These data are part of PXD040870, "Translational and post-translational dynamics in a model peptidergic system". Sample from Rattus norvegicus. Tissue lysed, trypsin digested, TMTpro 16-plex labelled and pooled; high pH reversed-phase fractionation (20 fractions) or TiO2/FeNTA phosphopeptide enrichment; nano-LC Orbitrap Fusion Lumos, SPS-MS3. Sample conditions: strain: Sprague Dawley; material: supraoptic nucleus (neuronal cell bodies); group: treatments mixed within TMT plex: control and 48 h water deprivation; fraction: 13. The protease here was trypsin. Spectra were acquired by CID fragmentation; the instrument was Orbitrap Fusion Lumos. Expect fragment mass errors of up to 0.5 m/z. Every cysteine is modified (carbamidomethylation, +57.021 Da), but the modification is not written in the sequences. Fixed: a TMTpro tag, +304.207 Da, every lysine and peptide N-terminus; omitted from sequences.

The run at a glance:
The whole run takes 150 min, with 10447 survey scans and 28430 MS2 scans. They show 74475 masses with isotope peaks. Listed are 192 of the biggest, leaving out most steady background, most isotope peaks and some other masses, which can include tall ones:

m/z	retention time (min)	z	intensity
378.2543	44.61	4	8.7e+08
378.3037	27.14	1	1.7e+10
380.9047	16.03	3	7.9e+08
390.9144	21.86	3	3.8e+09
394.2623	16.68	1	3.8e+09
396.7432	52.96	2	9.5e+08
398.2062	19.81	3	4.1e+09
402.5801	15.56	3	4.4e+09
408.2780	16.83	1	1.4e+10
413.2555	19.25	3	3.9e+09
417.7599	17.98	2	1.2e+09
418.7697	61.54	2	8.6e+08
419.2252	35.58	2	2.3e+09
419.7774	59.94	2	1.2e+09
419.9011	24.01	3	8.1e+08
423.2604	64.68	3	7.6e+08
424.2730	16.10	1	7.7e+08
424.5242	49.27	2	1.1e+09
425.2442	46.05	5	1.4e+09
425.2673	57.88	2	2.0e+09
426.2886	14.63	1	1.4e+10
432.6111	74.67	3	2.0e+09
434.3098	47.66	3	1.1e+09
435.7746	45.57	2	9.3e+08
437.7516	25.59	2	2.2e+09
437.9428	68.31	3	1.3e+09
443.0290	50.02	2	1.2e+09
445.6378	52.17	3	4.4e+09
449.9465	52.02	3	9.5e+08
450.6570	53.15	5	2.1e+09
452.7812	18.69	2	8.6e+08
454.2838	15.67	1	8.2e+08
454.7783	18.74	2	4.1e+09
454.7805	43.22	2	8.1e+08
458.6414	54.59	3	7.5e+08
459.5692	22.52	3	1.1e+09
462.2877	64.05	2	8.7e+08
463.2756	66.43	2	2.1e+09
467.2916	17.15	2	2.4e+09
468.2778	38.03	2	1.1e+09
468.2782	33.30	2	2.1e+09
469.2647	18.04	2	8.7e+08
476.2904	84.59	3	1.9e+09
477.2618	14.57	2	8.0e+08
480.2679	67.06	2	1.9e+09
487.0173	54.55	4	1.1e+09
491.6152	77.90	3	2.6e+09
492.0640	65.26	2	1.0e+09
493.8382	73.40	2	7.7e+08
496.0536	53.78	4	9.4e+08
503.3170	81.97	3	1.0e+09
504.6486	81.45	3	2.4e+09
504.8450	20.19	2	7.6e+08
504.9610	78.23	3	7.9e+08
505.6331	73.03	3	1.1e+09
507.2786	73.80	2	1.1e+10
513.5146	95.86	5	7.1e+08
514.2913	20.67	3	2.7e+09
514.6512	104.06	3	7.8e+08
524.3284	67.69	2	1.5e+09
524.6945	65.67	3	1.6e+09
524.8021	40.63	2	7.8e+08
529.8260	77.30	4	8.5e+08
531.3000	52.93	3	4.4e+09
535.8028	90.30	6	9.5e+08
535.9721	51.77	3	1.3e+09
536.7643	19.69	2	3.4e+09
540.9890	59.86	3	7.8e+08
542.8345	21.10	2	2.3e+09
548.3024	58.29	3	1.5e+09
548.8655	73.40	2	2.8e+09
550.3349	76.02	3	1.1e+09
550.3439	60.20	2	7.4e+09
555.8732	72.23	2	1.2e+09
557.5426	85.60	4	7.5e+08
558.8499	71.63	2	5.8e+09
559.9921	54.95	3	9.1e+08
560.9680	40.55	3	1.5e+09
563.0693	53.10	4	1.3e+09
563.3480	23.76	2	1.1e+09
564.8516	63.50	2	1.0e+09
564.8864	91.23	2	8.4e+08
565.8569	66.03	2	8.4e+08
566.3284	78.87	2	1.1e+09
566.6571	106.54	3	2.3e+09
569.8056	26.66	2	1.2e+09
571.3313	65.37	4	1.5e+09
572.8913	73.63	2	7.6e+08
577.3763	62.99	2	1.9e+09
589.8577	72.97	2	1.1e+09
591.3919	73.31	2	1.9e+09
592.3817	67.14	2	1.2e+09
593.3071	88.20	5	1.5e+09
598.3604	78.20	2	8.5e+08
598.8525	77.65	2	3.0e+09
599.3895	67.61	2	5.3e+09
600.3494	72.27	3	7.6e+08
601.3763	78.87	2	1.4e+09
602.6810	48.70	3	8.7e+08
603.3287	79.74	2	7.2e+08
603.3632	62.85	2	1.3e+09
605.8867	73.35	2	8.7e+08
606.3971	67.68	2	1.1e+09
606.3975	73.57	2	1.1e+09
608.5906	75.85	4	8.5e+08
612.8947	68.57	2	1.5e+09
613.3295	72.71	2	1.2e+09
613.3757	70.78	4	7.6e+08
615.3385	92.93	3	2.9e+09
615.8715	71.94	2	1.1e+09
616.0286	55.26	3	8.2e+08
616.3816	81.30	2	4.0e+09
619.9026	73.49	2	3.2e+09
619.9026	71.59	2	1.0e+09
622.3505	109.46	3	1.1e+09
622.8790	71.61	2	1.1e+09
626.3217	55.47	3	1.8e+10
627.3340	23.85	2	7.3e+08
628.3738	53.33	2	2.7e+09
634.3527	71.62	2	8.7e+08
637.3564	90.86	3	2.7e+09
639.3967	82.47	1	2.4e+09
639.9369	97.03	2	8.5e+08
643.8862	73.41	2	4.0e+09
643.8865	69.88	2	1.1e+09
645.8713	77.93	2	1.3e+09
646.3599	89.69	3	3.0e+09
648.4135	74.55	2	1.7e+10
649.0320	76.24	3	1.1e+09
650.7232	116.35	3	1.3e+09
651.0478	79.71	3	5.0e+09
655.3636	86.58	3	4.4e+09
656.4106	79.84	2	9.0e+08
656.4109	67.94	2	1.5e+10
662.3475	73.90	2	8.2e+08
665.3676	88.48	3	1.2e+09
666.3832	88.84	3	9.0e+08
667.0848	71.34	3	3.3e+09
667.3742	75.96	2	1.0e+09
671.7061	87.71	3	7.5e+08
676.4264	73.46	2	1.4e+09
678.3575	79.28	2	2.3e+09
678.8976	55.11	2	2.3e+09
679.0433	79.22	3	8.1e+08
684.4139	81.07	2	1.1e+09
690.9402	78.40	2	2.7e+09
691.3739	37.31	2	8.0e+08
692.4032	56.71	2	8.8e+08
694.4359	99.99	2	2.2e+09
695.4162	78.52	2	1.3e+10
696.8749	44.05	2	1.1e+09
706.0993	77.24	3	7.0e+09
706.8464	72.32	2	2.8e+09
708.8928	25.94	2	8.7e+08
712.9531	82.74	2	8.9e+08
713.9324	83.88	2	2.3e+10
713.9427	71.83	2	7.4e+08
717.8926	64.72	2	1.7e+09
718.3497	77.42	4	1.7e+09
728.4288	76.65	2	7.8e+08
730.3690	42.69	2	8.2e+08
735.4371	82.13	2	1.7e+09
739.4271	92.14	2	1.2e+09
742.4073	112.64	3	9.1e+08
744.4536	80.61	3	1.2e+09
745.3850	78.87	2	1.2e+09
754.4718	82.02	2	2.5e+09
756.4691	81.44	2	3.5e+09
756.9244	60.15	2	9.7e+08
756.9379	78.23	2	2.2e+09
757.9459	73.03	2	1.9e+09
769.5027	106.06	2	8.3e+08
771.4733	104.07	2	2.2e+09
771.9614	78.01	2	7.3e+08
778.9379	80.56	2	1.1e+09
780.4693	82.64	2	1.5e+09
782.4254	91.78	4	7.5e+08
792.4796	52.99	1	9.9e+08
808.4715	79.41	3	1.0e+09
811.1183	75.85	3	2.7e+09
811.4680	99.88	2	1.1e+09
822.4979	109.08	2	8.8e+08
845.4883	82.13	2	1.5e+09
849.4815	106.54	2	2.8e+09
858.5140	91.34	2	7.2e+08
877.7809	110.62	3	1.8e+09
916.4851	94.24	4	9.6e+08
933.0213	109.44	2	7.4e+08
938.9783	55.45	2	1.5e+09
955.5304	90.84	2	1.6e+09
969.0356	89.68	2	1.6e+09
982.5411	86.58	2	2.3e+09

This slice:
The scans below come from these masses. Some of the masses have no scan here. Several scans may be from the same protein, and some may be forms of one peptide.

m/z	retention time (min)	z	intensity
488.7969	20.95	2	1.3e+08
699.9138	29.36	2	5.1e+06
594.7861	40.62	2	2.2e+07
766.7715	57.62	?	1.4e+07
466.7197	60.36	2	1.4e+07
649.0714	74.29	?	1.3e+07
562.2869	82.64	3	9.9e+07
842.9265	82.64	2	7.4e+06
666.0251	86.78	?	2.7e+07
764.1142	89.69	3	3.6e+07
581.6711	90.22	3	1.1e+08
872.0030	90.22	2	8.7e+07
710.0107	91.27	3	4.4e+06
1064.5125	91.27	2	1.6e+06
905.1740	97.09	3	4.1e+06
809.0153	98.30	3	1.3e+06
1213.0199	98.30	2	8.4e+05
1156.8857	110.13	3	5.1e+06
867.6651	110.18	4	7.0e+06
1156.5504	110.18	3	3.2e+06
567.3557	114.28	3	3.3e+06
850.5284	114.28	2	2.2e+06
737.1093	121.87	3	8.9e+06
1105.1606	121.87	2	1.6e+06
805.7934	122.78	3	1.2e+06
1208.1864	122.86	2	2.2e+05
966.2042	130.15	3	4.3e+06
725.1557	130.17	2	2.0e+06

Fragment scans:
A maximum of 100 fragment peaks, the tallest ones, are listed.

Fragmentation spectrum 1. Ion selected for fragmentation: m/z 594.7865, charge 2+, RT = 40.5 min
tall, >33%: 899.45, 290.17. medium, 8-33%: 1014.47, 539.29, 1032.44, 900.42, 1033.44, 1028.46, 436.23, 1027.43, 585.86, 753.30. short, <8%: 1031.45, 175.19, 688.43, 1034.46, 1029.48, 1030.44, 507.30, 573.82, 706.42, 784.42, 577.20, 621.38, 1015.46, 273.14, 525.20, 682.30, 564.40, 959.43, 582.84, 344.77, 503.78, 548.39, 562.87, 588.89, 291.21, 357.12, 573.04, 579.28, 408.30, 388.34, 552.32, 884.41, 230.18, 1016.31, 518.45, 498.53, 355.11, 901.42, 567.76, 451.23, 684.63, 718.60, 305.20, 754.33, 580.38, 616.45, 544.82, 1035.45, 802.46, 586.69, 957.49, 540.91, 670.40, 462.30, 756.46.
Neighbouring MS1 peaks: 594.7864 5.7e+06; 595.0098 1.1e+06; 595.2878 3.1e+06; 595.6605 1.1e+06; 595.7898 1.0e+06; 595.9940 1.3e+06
ID: MAGGYDDR, probability 0.99
Protein: Alpha-1,3/1,6-mannosyltransferase ALG2 (Alg2, A6KJG8)
Annotation:
175.19 → y1
273.14 → y2-NH3
290.17 → y2
436.23 → b1
507.30 → b2
564.40 → b3
585.86 → precursor-H2O^2
621.38 → b4
682.30 → y6
753.30 → y7
754.33 → y7 iso1
784.42 → b5
899.45 → b6
900.42 → b6 iso1
1014.47 → b7
1015.46 → b7 iso1

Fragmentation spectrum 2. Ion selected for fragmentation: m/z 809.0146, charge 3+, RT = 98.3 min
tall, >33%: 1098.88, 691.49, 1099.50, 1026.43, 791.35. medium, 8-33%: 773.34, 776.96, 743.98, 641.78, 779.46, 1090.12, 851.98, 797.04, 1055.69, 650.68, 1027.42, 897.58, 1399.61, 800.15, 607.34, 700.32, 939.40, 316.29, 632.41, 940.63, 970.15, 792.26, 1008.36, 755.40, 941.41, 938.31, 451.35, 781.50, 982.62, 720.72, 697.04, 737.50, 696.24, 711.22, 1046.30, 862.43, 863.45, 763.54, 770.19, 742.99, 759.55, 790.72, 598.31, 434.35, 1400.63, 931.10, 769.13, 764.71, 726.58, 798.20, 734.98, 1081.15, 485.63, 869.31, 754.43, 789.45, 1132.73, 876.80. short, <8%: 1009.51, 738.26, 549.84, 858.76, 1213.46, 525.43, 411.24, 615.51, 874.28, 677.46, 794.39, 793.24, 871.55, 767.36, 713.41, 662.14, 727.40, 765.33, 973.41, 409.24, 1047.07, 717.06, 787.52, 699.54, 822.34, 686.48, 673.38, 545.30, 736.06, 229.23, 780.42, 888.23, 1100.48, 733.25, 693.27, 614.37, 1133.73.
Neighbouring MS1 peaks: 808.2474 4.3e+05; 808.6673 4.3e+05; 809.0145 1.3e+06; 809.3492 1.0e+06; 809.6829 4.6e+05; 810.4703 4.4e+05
ID: ECCDTQDSVSCFSTQSPL, probability 0.99
Protein: Vitamin D-binding protein (Gc, P04276)
Annotation:
229.23 → y2
316.29 → y3
434.35 → b1
545.30 → y5
614.37 → y6-H2O
632.41 → y6
691.49 → b9-H2O^2
700.32 → b9^2
734.98 → b10-H2O^2
743.98 → b10^2
754.43 → b3
779.46 → y7
780.42 → y7 iso1
869.31 → b4
897.58 → b12^2
939.40 → y8
982.62 → b14-H2O^2
1026.43 → y9
1027.42 → y9 iso1
1055.69 → b15^2
1090.12 → b16-H2O^2
1098.88 → b16^2
1213.46 → b7
1399.61 → b9
1400.63 → b9 iso1

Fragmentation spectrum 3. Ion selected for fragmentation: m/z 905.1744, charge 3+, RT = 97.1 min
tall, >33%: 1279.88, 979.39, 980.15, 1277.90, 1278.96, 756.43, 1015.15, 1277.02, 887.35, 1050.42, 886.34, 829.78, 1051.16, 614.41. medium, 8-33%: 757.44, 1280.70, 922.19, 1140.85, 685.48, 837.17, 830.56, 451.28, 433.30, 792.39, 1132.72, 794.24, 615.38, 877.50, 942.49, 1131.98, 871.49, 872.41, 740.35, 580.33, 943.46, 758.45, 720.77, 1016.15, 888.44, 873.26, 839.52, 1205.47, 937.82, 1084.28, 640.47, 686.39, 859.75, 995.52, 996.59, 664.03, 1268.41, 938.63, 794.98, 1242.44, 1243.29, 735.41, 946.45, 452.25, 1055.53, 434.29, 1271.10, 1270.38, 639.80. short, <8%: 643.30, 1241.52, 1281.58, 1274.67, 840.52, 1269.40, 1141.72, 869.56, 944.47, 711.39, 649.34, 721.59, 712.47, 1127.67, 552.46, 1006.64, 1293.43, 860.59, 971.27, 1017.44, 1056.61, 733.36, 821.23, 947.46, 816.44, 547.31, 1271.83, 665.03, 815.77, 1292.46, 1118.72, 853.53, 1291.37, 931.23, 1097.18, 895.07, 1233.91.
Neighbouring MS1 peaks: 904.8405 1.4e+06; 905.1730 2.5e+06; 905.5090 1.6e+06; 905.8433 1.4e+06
ID: ELYERPPHLFAIADAAYK as its M+1 isotope, probability 0.70 / ELYERPPHLYAVANAAYK, probability 0.15
The evidence is split between these peptides.
Protein: Unconventional myosin-Id (Myo1d, Q63357), if the peptide is right
Annotation for the leading candidate:
433.30 → y1-H2O
451.28 → y1
452.25 → y1 iso1
547.31 → b2
614.41 → y2
615.38 → y2 iso1
664.03 → b8^2
685.48 → y3
686.39 → y3 iso1
720.77 → b9^2
756.43 → y4
757.44 → y4 iso1
794.24 → b10^2
829.78 → b11^2
839.52 → b4
840.52 → b4 iso1
853.53 → y5-H2O
859.75 → y13^2
871.49 → y5
886.34 → b12^2
937.82 → y14^2
942.49 → y6
979.39 → b14^2
995.52 → b5
1050.42 → b16^2
1055.53 → y7
1056.61 → y7 iso1

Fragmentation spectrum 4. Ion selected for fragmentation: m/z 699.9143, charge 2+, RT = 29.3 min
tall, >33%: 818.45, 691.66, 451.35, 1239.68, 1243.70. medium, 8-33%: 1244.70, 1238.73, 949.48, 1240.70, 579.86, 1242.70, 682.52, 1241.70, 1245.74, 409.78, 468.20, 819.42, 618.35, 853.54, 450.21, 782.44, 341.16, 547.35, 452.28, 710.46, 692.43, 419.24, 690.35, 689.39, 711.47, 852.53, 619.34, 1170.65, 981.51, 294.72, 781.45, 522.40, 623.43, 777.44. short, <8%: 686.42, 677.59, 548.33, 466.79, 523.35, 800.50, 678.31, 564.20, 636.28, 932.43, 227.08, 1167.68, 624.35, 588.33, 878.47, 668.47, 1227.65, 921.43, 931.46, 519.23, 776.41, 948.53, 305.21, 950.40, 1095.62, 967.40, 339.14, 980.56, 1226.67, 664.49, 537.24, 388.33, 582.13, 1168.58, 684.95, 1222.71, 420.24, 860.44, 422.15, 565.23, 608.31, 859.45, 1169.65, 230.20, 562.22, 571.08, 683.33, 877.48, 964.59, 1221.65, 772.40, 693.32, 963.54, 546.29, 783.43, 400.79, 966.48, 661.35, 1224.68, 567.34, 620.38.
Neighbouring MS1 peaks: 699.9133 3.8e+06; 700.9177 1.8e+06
ID: NQAASTAK, probability 0.99
Protein: Mitochondrial potassium channel (Ccdc51, Q5PPN7)
Annotation:
419.24 → b1
420.24 → b1 iso1
451.35 → y1
452.28 → y1 iso1
522.40 → y2
547.35 → b2
618.35 → b3
623.43 → y3
689.39 → b4
710.46 → y4
776.41 → b5
781.45 → y5
852.53 → y6
859.45 → b6-H2O
860.44 → b6-NH3
877.48 → b6
931.46 → b7-NH3
948.53 → b7
963.54 → y7-NH3
980.56 → y7

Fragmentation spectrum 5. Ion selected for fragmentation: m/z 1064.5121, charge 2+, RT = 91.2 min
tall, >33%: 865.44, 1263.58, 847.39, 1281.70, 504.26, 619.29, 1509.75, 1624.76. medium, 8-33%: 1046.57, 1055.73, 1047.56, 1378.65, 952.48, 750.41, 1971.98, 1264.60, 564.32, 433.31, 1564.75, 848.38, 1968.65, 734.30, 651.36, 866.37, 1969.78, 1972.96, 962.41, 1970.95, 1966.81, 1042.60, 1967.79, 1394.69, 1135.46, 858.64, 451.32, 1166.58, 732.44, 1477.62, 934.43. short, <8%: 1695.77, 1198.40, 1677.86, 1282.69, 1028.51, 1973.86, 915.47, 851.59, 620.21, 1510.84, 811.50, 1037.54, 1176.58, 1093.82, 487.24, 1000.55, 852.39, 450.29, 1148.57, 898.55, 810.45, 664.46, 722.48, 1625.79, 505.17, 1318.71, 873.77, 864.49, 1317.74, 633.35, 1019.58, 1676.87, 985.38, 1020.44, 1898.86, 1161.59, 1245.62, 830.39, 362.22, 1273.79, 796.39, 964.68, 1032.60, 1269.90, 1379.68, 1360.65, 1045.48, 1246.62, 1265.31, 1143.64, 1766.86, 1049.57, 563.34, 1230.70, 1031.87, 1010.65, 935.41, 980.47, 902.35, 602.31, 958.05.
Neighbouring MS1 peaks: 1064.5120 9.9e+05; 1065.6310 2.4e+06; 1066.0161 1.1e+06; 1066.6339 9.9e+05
ID: GAMSVDSITDLDDNQSR, probability 0.99
Protein: Rho GTPase activating protein 6 (Arhgap6, A0A8I6AAE4)
Annotation:
362.22 → b1
433.31 → b2
487.24 → y4-NH3
504.26 → y4
505.17 → y4 iso1
564.32 → b3
602.31 → y5-NH3
619.29 → y5
620.21 → y5 iso1
633.35 → b4-H2O
651.36 → b4
722.48 → a5
732.44 → b5-H2O
734.30 → y6
750.41 → b5
830.39 → y7-NH3
847.39 → y7
848.38 → y7 iso1
865.44 → b6
866.37 → b6 iso1
934.43 → b7-H2O
952.48 → b7
962.41 → y8
1037.54 → a8
1045.48 → y9-H2O
1055.73 → precursor-H2O^2
1148.57 → b9-H2O
1166.58 → b9
1176.58 → y10
1245.62 → y11-H2O
1263.58 → y11
1264.60 → y11 iso1
1281.70 → b10
1282.69 → b10 iso1
1360.65 → y12-H2O
1378.65 → y12
1379.68 → y12 iso1
1394.69 → b11
1477.62 → y13
1509.75 → b12
1510.84 → b12 iso1
1564.75 → y14
1624.76 → b13
1625.79 → b13 iso1
1695.77 → y15
1766.86 → y16

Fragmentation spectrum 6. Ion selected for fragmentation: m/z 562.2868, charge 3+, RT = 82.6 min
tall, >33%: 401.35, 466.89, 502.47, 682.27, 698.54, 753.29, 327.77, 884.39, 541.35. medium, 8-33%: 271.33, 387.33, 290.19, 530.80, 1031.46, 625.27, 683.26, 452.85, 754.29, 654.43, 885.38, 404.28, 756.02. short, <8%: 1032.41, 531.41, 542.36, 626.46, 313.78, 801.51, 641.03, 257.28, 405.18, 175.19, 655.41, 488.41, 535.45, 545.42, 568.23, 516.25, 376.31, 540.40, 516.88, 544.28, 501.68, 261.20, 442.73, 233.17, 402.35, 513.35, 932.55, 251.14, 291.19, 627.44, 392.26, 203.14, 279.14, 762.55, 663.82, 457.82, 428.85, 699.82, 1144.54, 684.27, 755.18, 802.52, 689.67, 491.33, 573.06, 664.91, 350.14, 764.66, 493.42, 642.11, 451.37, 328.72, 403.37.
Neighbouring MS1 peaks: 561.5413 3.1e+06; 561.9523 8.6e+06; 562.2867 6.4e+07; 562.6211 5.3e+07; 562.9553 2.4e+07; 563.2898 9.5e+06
Relative to scan 1, the neutral mass is about 496.28 Da heavier. The peaks in common include that scan's y1, y2, y6 and y7.
ID: VHLFMAGGYDDR, probability 0.99
Protein: Alpha-1,3/1,6-mannosyltransferase ALG2 (Alg2, A6KJG8)
Annotation:
175.19 → y1
271.33 → b2^2
290.19 → y2
327.77 → b3^2
376.31 → a1
401.35 → b4^2
404.28 → b1
466.89 → b5^2
502.47 → b6^2
516.25 → y9^2
530.80 → b7^2
541.35 → b2
542.36 → b2 iso1
568.23 → y4
625.27 → y5
641.03 → b9^2
654.43 → b3
655.41 → b3 iso1
682.27 → y6
683.26 → y6 iso1
698.54 → b10^2
753.29 → y7
754.29 → y7 iso1
756.02 → b11^2
801.51 → b4
802.52 → b4 iso1
884.39 → y8
885.38 → y8 iso1
1031.46 → y9
1032.41 → y9 iso1
1144.54 → y10

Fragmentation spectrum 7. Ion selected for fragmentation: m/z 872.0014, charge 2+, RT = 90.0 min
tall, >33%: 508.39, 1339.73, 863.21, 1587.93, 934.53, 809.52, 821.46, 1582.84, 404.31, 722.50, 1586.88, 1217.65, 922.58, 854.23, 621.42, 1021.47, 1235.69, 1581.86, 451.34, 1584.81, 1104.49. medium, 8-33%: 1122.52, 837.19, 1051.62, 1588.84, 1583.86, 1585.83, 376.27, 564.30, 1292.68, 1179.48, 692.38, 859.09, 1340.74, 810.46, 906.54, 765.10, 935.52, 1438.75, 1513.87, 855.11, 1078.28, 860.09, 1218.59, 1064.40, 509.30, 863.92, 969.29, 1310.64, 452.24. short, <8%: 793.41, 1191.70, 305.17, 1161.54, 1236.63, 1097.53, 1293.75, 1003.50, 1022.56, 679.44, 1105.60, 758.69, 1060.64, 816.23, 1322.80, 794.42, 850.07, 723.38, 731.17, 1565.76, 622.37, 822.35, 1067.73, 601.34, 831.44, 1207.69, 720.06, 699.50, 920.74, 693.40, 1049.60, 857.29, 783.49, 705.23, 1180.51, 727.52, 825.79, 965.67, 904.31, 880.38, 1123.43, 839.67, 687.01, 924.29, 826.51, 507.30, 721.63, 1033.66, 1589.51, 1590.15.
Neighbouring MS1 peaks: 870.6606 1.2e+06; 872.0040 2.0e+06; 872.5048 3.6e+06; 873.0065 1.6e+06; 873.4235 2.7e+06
ID: VCQELSTLGK, probability 0.99
Protein: Vitamin D-binding protein (Gc, P04276)
Annotation:
376.27 → a1
404.31 → b1
451.34 → y1
452.24 → y1 iso1
508.39 → y2
509.30 → y2 iso1
564.30 → b2
621.42 → y3
622.37 → y3 iso1
692.38 → b3
693.40 → b3 iso1
722.50 → y4
723.38 → y4 iso1
793.41 → a4
809.52 → y5
810.46 → y5 iso1
821.46 → b4
822.35 → b4 iso1
863.21 → precursor-H2O^2
906.54 → a5
922.58 → y6
934.53 → b5
935.52 → b5 iso1
1003.50 → b6-H2O
1021.47 → b6
1022.56 → b6 iso1
1033.66 → y7-H2O
1051.62 → y7
1122.52 → b7
1123.43 → b7 iso1
1207.69 → a8
1217.65 → b8-H2O
1218.59 → b8-H2O iso1
1235.69 → b8
1236.63 → b8 iso1
1292.68 → b9
1293.75 → b9 iso1
1322.80 → y9-NH3
1339.73 → y9
1340.74 → y9 iso1

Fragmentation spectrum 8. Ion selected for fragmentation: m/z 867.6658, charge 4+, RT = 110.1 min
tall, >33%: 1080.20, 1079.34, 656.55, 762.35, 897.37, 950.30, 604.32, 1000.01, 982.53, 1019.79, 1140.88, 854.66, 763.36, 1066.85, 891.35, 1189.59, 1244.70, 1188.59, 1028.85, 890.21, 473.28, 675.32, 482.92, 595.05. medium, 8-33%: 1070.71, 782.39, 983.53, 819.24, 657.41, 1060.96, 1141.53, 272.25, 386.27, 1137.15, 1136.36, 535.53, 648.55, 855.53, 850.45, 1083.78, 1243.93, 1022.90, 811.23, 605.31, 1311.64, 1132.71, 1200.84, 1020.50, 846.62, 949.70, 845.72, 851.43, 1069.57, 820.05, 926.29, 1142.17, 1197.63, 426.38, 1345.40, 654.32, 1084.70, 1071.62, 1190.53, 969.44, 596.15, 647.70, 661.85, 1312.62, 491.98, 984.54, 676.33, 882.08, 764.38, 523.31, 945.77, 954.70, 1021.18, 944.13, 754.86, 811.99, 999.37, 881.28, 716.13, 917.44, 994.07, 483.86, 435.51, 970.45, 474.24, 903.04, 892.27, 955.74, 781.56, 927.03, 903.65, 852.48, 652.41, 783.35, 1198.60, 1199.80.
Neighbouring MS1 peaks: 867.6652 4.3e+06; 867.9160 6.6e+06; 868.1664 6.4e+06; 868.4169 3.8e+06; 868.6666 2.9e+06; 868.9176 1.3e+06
ID: SMMQSLSQNPDLAAQMQNPDTLSAMSNPR, probability 0.99
Protein: Ubiquilin 1, isoform CRA_b (Ubqln1, A6KAL1)
Annotation:
272.25 → y2
386.27 → y3
473.28 → y4
474.24 → y4 iso1
523.31 → b2
595.05 → y11^2
604.32 → y5
605.31 → y5 iso1
654.32 → b3
675.32 → y6
676.33 → y6 iso1
762.35 → y7
763.36 → y7 iso1
781.56 → y14^2
782.39 → b4
783.35 → b4 iso1
890.21 → b14^2
982.53 → b6
983.53 → b6 iso1
1019.79 → b16^2
1069.57 → b7
1079.34 → y20^2
1083.78 → b17^2
1136.36 → y21^2
1140.88 → b18^2
1188.59 → y11
1197.63 → b8
1198.60 → b8 iso1
1243.93 → y23^2
1311.64 → b9
1312.62 → b9 iso1

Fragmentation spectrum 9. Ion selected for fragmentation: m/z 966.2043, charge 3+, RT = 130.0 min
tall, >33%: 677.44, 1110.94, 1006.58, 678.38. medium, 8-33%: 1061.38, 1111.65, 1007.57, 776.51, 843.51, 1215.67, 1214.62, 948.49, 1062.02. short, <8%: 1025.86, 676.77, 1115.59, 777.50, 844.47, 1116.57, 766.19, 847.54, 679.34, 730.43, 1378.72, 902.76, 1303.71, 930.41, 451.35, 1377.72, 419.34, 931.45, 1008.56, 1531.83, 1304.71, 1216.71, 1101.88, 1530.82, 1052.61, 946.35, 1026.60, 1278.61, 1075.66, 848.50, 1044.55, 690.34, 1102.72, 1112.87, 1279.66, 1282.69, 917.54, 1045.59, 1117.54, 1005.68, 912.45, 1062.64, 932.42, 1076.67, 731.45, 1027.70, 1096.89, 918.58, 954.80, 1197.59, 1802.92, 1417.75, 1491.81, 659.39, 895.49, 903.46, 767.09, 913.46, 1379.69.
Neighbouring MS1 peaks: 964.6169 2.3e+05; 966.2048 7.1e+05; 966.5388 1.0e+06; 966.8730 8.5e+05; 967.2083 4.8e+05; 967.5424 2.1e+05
ID: NPDVLYPSLNIGSFDLAVPEK, probability 0.99
Protein: Alpha-1,3/1,6-mannosyltransferase ALG2 (Alg2, A6KJG8)
Annotation:
419.34 → b1
451.35 → y1
677.44 → y3
678.38 → y3 iso1
730.43 → b4
731.45 → b4 iso1
766.19 → b11^2
776.51 → y4
777.50 → y4 iso1
843.51 → b5
844.47 → b5 iso1
847.54 → y5
848.50 → y5 iso1
946.35 → y15^2
1006.58 → b6
1007.57 → b6 iso1
1025.86 → b16^2
1061.38 → b17^2
1110.94 → b18^2
1214.62 → b20-H2O^2
1303.71 → b9
1304.71 → b9 iso1
1417.75 → b10
1530.82 → b11
1531.83 → b11 iso1

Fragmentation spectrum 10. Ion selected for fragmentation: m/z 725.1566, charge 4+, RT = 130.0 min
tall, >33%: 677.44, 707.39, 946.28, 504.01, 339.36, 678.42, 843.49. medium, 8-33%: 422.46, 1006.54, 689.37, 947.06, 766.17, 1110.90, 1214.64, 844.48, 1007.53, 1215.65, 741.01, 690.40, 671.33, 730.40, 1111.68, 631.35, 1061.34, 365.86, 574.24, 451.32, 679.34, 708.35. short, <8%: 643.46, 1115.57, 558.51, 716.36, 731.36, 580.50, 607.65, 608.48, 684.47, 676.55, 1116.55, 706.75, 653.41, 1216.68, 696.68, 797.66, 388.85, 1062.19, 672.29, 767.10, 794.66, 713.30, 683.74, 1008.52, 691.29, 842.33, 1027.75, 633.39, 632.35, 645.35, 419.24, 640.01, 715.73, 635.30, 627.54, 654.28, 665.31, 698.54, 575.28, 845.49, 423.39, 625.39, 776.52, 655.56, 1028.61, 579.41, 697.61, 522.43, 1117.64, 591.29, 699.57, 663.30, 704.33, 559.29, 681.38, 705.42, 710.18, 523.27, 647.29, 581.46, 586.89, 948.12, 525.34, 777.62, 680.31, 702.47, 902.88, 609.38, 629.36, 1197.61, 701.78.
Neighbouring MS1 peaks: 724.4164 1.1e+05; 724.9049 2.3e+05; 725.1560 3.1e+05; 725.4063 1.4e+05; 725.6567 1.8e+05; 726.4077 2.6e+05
ID: NPDVLYPSLNIGSFDLAVPEK as its M+1 isotope, probability 0.98
Protein: Alpha-1,3/1,6-mannosyltransferase ALG2 (Alg2, A6KJG8)
Annotation:
339.36 → y3^2
365.86 → b4^2
419.24 → b1
422.46 → b5^2
451.32 → y1
504.01 → b6^2
631.35 → b3
632.35 → b3 iso1
677.44 → y3
678.42 → y3 iso1
730.40 → b4
731.36 → b4 iso1
766.17 → b11^2
776.52 → y4
843.49 → b5
844.48 → b5 iso1
946.28 → y15^2
1006.54 → b6
1007.53 → b6 iso1
1061.34 → b17^2
1110.90 → b18^2
1214.64 → b20-H2O^2

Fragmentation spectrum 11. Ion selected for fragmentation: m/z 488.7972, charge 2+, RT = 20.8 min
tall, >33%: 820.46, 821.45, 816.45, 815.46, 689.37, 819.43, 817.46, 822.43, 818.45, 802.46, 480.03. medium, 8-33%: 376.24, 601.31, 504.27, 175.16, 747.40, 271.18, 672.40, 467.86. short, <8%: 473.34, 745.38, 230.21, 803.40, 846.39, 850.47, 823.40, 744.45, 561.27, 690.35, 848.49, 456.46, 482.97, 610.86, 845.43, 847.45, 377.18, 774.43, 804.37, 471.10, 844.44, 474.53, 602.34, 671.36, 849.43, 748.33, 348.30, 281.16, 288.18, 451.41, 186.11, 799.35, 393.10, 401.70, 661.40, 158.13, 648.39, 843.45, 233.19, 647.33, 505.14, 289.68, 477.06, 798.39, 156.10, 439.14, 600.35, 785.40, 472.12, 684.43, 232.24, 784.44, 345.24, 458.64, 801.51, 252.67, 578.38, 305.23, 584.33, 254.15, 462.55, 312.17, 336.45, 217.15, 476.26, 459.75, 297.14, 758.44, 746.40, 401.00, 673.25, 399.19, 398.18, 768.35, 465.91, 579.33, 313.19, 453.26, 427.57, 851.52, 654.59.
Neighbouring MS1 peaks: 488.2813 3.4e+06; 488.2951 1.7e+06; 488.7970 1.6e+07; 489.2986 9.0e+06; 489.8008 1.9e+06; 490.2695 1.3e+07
ID: AGAQGLR, probability 0.75 / AGAQGIR, probability 0.15
The I/L forms fit the peaks equally well.
Protein: Anaphase-promoting complex subunit 2 (Anapc2, F7EWF8)
Annotation for the leading candidate:
158.13 → y1-NH3
175.16 → y1
271.18 → y2-NH3
288.18 → y2
345.24 → y3
348.30 → a1
376.24 → b1
377.18 → b1 iso1
473.34 → y4
480.03 → precursor-H2O^2
504.27 → b3
505.14 → b3 iso1
601.31 → y6
602.34 → y6 iso1
671.36 → b5-H2O
672.40 → b5-NH3
673.25 → b5-NH3 iso1
689.37 → b5
690.35 → b5 iso1
784.44 → b6-H2O
785.40 → b6-NH3
802.46 → b6
803.40 → b6 iso1

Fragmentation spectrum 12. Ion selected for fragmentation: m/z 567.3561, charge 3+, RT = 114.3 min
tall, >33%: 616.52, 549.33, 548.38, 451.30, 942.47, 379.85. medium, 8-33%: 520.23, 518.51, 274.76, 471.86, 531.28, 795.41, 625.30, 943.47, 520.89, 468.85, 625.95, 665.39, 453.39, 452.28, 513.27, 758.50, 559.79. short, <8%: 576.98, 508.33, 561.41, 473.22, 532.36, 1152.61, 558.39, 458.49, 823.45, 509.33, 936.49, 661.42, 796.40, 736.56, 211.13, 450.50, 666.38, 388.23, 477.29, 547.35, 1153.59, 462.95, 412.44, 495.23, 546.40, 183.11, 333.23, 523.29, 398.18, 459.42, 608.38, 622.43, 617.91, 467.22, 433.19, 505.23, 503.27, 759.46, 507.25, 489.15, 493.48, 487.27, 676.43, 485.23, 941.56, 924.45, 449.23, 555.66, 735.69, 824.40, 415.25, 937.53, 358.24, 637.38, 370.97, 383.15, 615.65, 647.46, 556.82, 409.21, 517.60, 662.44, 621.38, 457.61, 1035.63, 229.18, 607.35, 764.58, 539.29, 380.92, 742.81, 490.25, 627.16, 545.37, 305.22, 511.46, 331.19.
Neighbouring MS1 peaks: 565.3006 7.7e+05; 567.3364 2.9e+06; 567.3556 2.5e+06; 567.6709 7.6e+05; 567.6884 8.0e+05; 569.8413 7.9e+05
ID: EEIFLVTLK, probability 0.90
Protein: Zinc-alpha-2-glycoprotein (Azgp1, Q63678)
Annotation:
333.23 → y3^2
412.44 → b4^2
451.30 → y1
452.28 → y1 iso1
468.85 → b5^2
513.27 → y6^2
518.51 → b6^2
547.35 → y2-NH3
559.79 → b7-H2O^2
616.52 → b8-H2O^2
665.39 → y3
666.38 → y3 iso1
823.45 → b4
824.40 → b4 iso1
936.49 → b5
937.53 → b5 iso1

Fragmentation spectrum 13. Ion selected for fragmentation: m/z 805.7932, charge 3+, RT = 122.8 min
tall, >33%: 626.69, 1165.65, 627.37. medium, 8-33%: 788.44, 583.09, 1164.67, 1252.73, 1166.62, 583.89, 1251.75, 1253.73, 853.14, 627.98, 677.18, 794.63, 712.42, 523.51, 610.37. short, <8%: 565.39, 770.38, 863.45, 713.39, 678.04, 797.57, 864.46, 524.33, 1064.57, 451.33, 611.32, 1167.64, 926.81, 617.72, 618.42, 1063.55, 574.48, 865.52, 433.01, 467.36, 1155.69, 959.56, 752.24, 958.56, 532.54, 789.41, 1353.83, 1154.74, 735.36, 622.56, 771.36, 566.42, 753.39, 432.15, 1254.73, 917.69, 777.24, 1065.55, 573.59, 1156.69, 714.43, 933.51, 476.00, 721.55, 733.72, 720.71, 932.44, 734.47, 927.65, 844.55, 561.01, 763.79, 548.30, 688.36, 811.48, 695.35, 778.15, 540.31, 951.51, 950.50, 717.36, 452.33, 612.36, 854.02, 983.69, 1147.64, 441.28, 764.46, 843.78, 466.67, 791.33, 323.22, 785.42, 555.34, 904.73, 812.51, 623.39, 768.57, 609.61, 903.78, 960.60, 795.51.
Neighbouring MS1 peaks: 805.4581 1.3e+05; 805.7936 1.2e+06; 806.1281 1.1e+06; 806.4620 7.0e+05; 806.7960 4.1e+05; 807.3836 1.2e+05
ID: SSMPGVSLTPPVFVFNK, probability 0.99
Protein: Transmembrane and coiled-coil domain family 3 (Tmcc3, A0ABK0LNJ4)
Annotation:
523.51 → b8-H2O^2
565.39 → y2
566.42 → y2 iso1
583.09 → b9^2
610.37 → b3
611.32 → b3 iso1
626.69 → y8^2
677.18 → y9^2
712.42 → y3
713.39 → y3 iso1
811.48 → y4
863.45 → b6
958.56 → y5
1063.55 → b8
1154.74 → y7
1164.67 → b9
1251.75 → y8

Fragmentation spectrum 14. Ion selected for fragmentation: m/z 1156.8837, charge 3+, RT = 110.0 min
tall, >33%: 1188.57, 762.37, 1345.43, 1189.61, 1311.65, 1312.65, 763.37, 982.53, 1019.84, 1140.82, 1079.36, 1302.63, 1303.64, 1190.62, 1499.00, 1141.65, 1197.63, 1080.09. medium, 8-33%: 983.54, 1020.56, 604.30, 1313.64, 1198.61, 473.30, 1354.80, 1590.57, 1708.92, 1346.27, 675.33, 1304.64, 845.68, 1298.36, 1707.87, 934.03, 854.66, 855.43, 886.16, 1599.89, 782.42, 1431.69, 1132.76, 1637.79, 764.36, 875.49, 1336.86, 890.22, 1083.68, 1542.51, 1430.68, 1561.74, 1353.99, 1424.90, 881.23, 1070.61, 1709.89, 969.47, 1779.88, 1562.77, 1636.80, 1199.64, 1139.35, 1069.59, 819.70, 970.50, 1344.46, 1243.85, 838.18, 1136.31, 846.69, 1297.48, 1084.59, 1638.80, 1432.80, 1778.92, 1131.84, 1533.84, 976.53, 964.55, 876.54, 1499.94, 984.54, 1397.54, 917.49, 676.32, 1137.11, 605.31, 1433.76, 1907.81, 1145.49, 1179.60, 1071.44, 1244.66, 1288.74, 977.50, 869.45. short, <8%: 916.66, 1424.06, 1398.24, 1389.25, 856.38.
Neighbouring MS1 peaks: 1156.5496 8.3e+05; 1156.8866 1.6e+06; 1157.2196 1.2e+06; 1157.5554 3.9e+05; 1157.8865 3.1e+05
ID: SMMQSLSQN(+0.98)PDLAAQMQNPDTLSAMSNPR, probability 0.45 / SMMQSLSQNPDLAAQMQN(+0.98)PDTLSAMSNPR, probability 0.25 / SMMQSLSQNPDLAAQMQNPDTLSAMSNPR as its M+1 isotope, probability 0.05 / SMMQSLSQNPDLAAQ(+0.98)MQNPDTLSAMSNPR, probability 0.05
Protein: Ubiquilin 1, isoform CRA_b (Ubqln1, A6KAL1)
Annotation for the leading candidate:
473.30 → y4
604.30 → y5
605.31 → y5 iso1
675.33 → y6
676.32 → y6 iso1
762.37 → y7
763.37 → y7 iso1
782.42 → b4
845.68 → y15^2
869.45 → b5
875.49 → y8
876.54 → y8 iso1
916.66 → y17^2
976.53 → y9
982.53 → b6
983.54 → b6 iso1
1019.84 → b16^2
1069.59 → b7
1079.36 → y20^2
1140.82 → b18^2
1179.60 → b8-H2O
1188.57 → y11
1197.63 → b8
1198.61 → b8 iso1
1288.74 → b21-H2O^2
1302.63 → y12
1303.64 → y12 iso1
1344.46 → y25^2
1345.43 → b22-H2O^2
1424.06 → b24-H2O^2
1430.68 → y13
1431.69 → y13 iso1
1499.00 → b25^2
1542.51 → b26^2
1561.74 → y14
1562.77 → y14 iso1
1637.79 → b12
1638.80 → b12 iso1
1779.88 → b14

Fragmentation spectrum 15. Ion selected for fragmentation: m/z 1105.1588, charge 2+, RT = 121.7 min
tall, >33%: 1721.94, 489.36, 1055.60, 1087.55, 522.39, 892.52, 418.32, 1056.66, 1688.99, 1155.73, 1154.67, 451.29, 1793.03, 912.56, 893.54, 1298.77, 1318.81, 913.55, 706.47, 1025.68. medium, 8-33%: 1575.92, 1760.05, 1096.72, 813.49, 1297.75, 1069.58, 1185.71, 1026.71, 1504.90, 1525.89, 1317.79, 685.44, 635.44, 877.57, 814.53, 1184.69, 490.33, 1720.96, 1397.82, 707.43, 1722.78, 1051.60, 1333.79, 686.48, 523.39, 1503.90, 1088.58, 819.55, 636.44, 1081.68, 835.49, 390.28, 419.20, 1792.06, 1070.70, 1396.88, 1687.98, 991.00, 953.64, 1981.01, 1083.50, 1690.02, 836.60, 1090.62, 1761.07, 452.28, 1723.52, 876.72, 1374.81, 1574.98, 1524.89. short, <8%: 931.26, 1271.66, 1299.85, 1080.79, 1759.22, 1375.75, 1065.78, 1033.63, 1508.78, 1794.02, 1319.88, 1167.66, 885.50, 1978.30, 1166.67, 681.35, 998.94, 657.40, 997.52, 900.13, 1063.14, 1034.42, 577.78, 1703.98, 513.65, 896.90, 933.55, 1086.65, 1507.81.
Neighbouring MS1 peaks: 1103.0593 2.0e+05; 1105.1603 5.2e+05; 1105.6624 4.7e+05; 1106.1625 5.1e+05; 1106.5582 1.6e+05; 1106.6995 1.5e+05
ID: LAPVQVLEYGEAIAK, probability 0.99
Protein: Sorbin and SH3 domain containing 1 (Sorbs1, A0A8I6ABE1)
Annotation:
390.28 → a1
418.32 → b1
419.20 → b1 iso1
451.29 → y1
452.28 → y1 iso1
489.36 → b2
490.33 → b2 iso1
522.39 → y2
523.39 → y2 iso1
635.44 → y3
636.44 → y3 iso1
657.40 → a4
685.44 → b4
706.47 → y4
707.43 → y4 iso1
813.49 → b5
835.49 → y5
892.52 → y6
912.56 → b6
1025.68 → b7
1026.71 → b7 iso1
1055.60 → y7
1056.66 → y7 iso1
1154.67 → b8
1166.67 → y8-H2O
1167.66 → y8-NH3
1184.69 → y8
1297.75 → y9
1317.79 → b9
1374.81 → b10
1375.75 → b10 iso1
1396.88 → y10
1503.90 → b11
1507.81 → y11-NH3
1524.89 → y11
1574.98 → b12
1687.98 → b13
1703.98 → y13-NH3
1720.96 → y13
1792.06 → y14

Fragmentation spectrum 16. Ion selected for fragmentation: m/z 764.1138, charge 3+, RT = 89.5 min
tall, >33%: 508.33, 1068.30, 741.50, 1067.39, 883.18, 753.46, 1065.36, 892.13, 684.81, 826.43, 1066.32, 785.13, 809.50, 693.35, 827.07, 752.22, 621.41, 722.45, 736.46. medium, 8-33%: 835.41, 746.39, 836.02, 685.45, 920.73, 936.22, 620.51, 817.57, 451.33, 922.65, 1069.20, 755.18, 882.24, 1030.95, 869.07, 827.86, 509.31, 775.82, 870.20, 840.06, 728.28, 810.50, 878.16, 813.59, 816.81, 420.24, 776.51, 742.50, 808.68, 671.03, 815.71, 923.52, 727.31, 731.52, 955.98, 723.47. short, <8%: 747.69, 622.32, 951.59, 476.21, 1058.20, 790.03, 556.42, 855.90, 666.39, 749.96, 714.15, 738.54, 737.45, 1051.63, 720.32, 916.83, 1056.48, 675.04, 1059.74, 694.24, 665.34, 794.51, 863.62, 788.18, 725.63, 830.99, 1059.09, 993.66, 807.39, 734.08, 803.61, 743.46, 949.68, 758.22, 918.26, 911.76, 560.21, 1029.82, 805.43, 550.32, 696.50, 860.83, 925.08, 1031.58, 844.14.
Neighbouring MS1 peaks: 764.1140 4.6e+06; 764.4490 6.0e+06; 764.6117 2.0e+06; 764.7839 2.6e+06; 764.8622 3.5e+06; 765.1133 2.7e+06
Against scan 7, this peptide measures about 547.33 Da heavier. Recurring here: that scan's y1, y2, y3, y4, y5, y6 and y7. Shifted by that mass: that scan's b1 to 951.59 (b3 here).
ID: DKVCQELSTLGK, probability 0.99
Protein: Vitamin D-binding protein (Gc, P04276)
Annotation:
420.24 → b1
451.33 → y1
508.33 → y2
509.31 → y2 iso1
620.51 → b5^2
621.41 → y3
622.32 → y3 iso1
684.81 → b6^2
722.45 → y4
723.47 → y4 iso1
741.50 → b7^2
785.13 → b8^2
809.50 → y5
810.50 → y5 iso1
835.41 → b9^2 or b2-NH3
892.13 → b10^2
920.73 → b11^2
922.65 → y6
936.22 → y11^2
951.59 → b3
1051.63 → y7

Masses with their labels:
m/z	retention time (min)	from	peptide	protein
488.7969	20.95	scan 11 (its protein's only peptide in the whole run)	AGAQGLR (I or L uncertain)	Anapc2 (rests on one peptide)
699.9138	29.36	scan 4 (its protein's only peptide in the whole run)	NQAASTAK	Ccdc51 (rests on one peptide)
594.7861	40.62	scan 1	MAGGYDDR	Alg2
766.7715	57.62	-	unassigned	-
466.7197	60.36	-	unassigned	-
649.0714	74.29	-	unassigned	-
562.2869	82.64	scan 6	VHLFMAGGYDDR	Alg2
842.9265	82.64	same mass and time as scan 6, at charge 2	VHLFMAGGYDDR	Alg2
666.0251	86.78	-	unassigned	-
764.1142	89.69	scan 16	DKVCQELSTLGK	Gc
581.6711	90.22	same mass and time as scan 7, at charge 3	VCQELSTLGK	Gc
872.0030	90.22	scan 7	VCQELSTLGK	Gc
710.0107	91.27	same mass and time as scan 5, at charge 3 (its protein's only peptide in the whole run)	GAMSVDSITDLDDNQSR	Arhgap6 (rests on one peptide)
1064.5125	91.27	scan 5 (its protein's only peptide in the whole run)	GAMSVDSITDLDDNQSR	Arhgap6 (rests on one peptide)
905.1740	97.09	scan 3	ELYERPPHLFAIADAAYK as its M+1 isotope (uncertain)	Myo1d, if the peptide is right
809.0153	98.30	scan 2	ECCDTQDSVSCFSTQSPL	Gc
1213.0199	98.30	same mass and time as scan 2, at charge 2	ECCDTQDSVSCFSTQSPL	Gc
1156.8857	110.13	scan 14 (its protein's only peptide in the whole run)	SMMQSLSQN(+0.98)PDLAAQMQNPDTLSAMSNPR (modification uncertain)	Ubqln1 (rests on one peptide)
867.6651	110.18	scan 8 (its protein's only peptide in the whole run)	SMMQSLSQNPDLAAQMQNPDTLSAMSNPR	Ubqln1 (rests on one peptide)
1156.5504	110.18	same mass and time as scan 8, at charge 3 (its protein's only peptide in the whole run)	SMMQSLSQNPDLAAQMQNPDTLSAMSNPR	Ubqln1 (rests on one peptide)
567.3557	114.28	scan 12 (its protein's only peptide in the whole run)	EEIFLVTLK	Azgp1 (rests on one peptide)
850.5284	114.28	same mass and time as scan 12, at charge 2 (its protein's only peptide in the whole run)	EEIFLVTLK	Azgp1 (rests on one peptide)
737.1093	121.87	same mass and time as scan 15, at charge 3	LAPVQVLEYGEAIAK	Sorbs1
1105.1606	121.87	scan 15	LAPVQVLEYGEAIAK	Sorbs1
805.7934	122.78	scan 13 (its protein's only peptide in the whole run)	SSMPGVSLTPPVFVFNK	Tmcc3 (rests on one peptide)
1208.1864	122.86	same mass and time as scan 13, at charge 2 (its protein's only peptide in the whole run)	SSMPGVSLTPPVFVFNK	Tmcc3 (rests on one peptide)
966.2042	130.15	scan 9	NPDVLYPSLNIGSFDLAVPEK	Alg2
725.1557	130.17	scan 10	NPDVLYPSLNIGSFDLAVPEK as its M+1 isotope	Alg2

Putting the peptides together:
- Scans 1, 6, 9 and 10: 3 peptides of Alpha-1,3/1,6-mannosyltransferase ALG2 (Alg2, A6KJG8). These scans cover residues 195-215 and 262-273 of its 415 residues.
- Scans 2, 7 and 16: 3 peptides of Vitamin D-binding protein (Gc, P04276). These scans cover residues 26-37 and 374-391 of its 476 residues.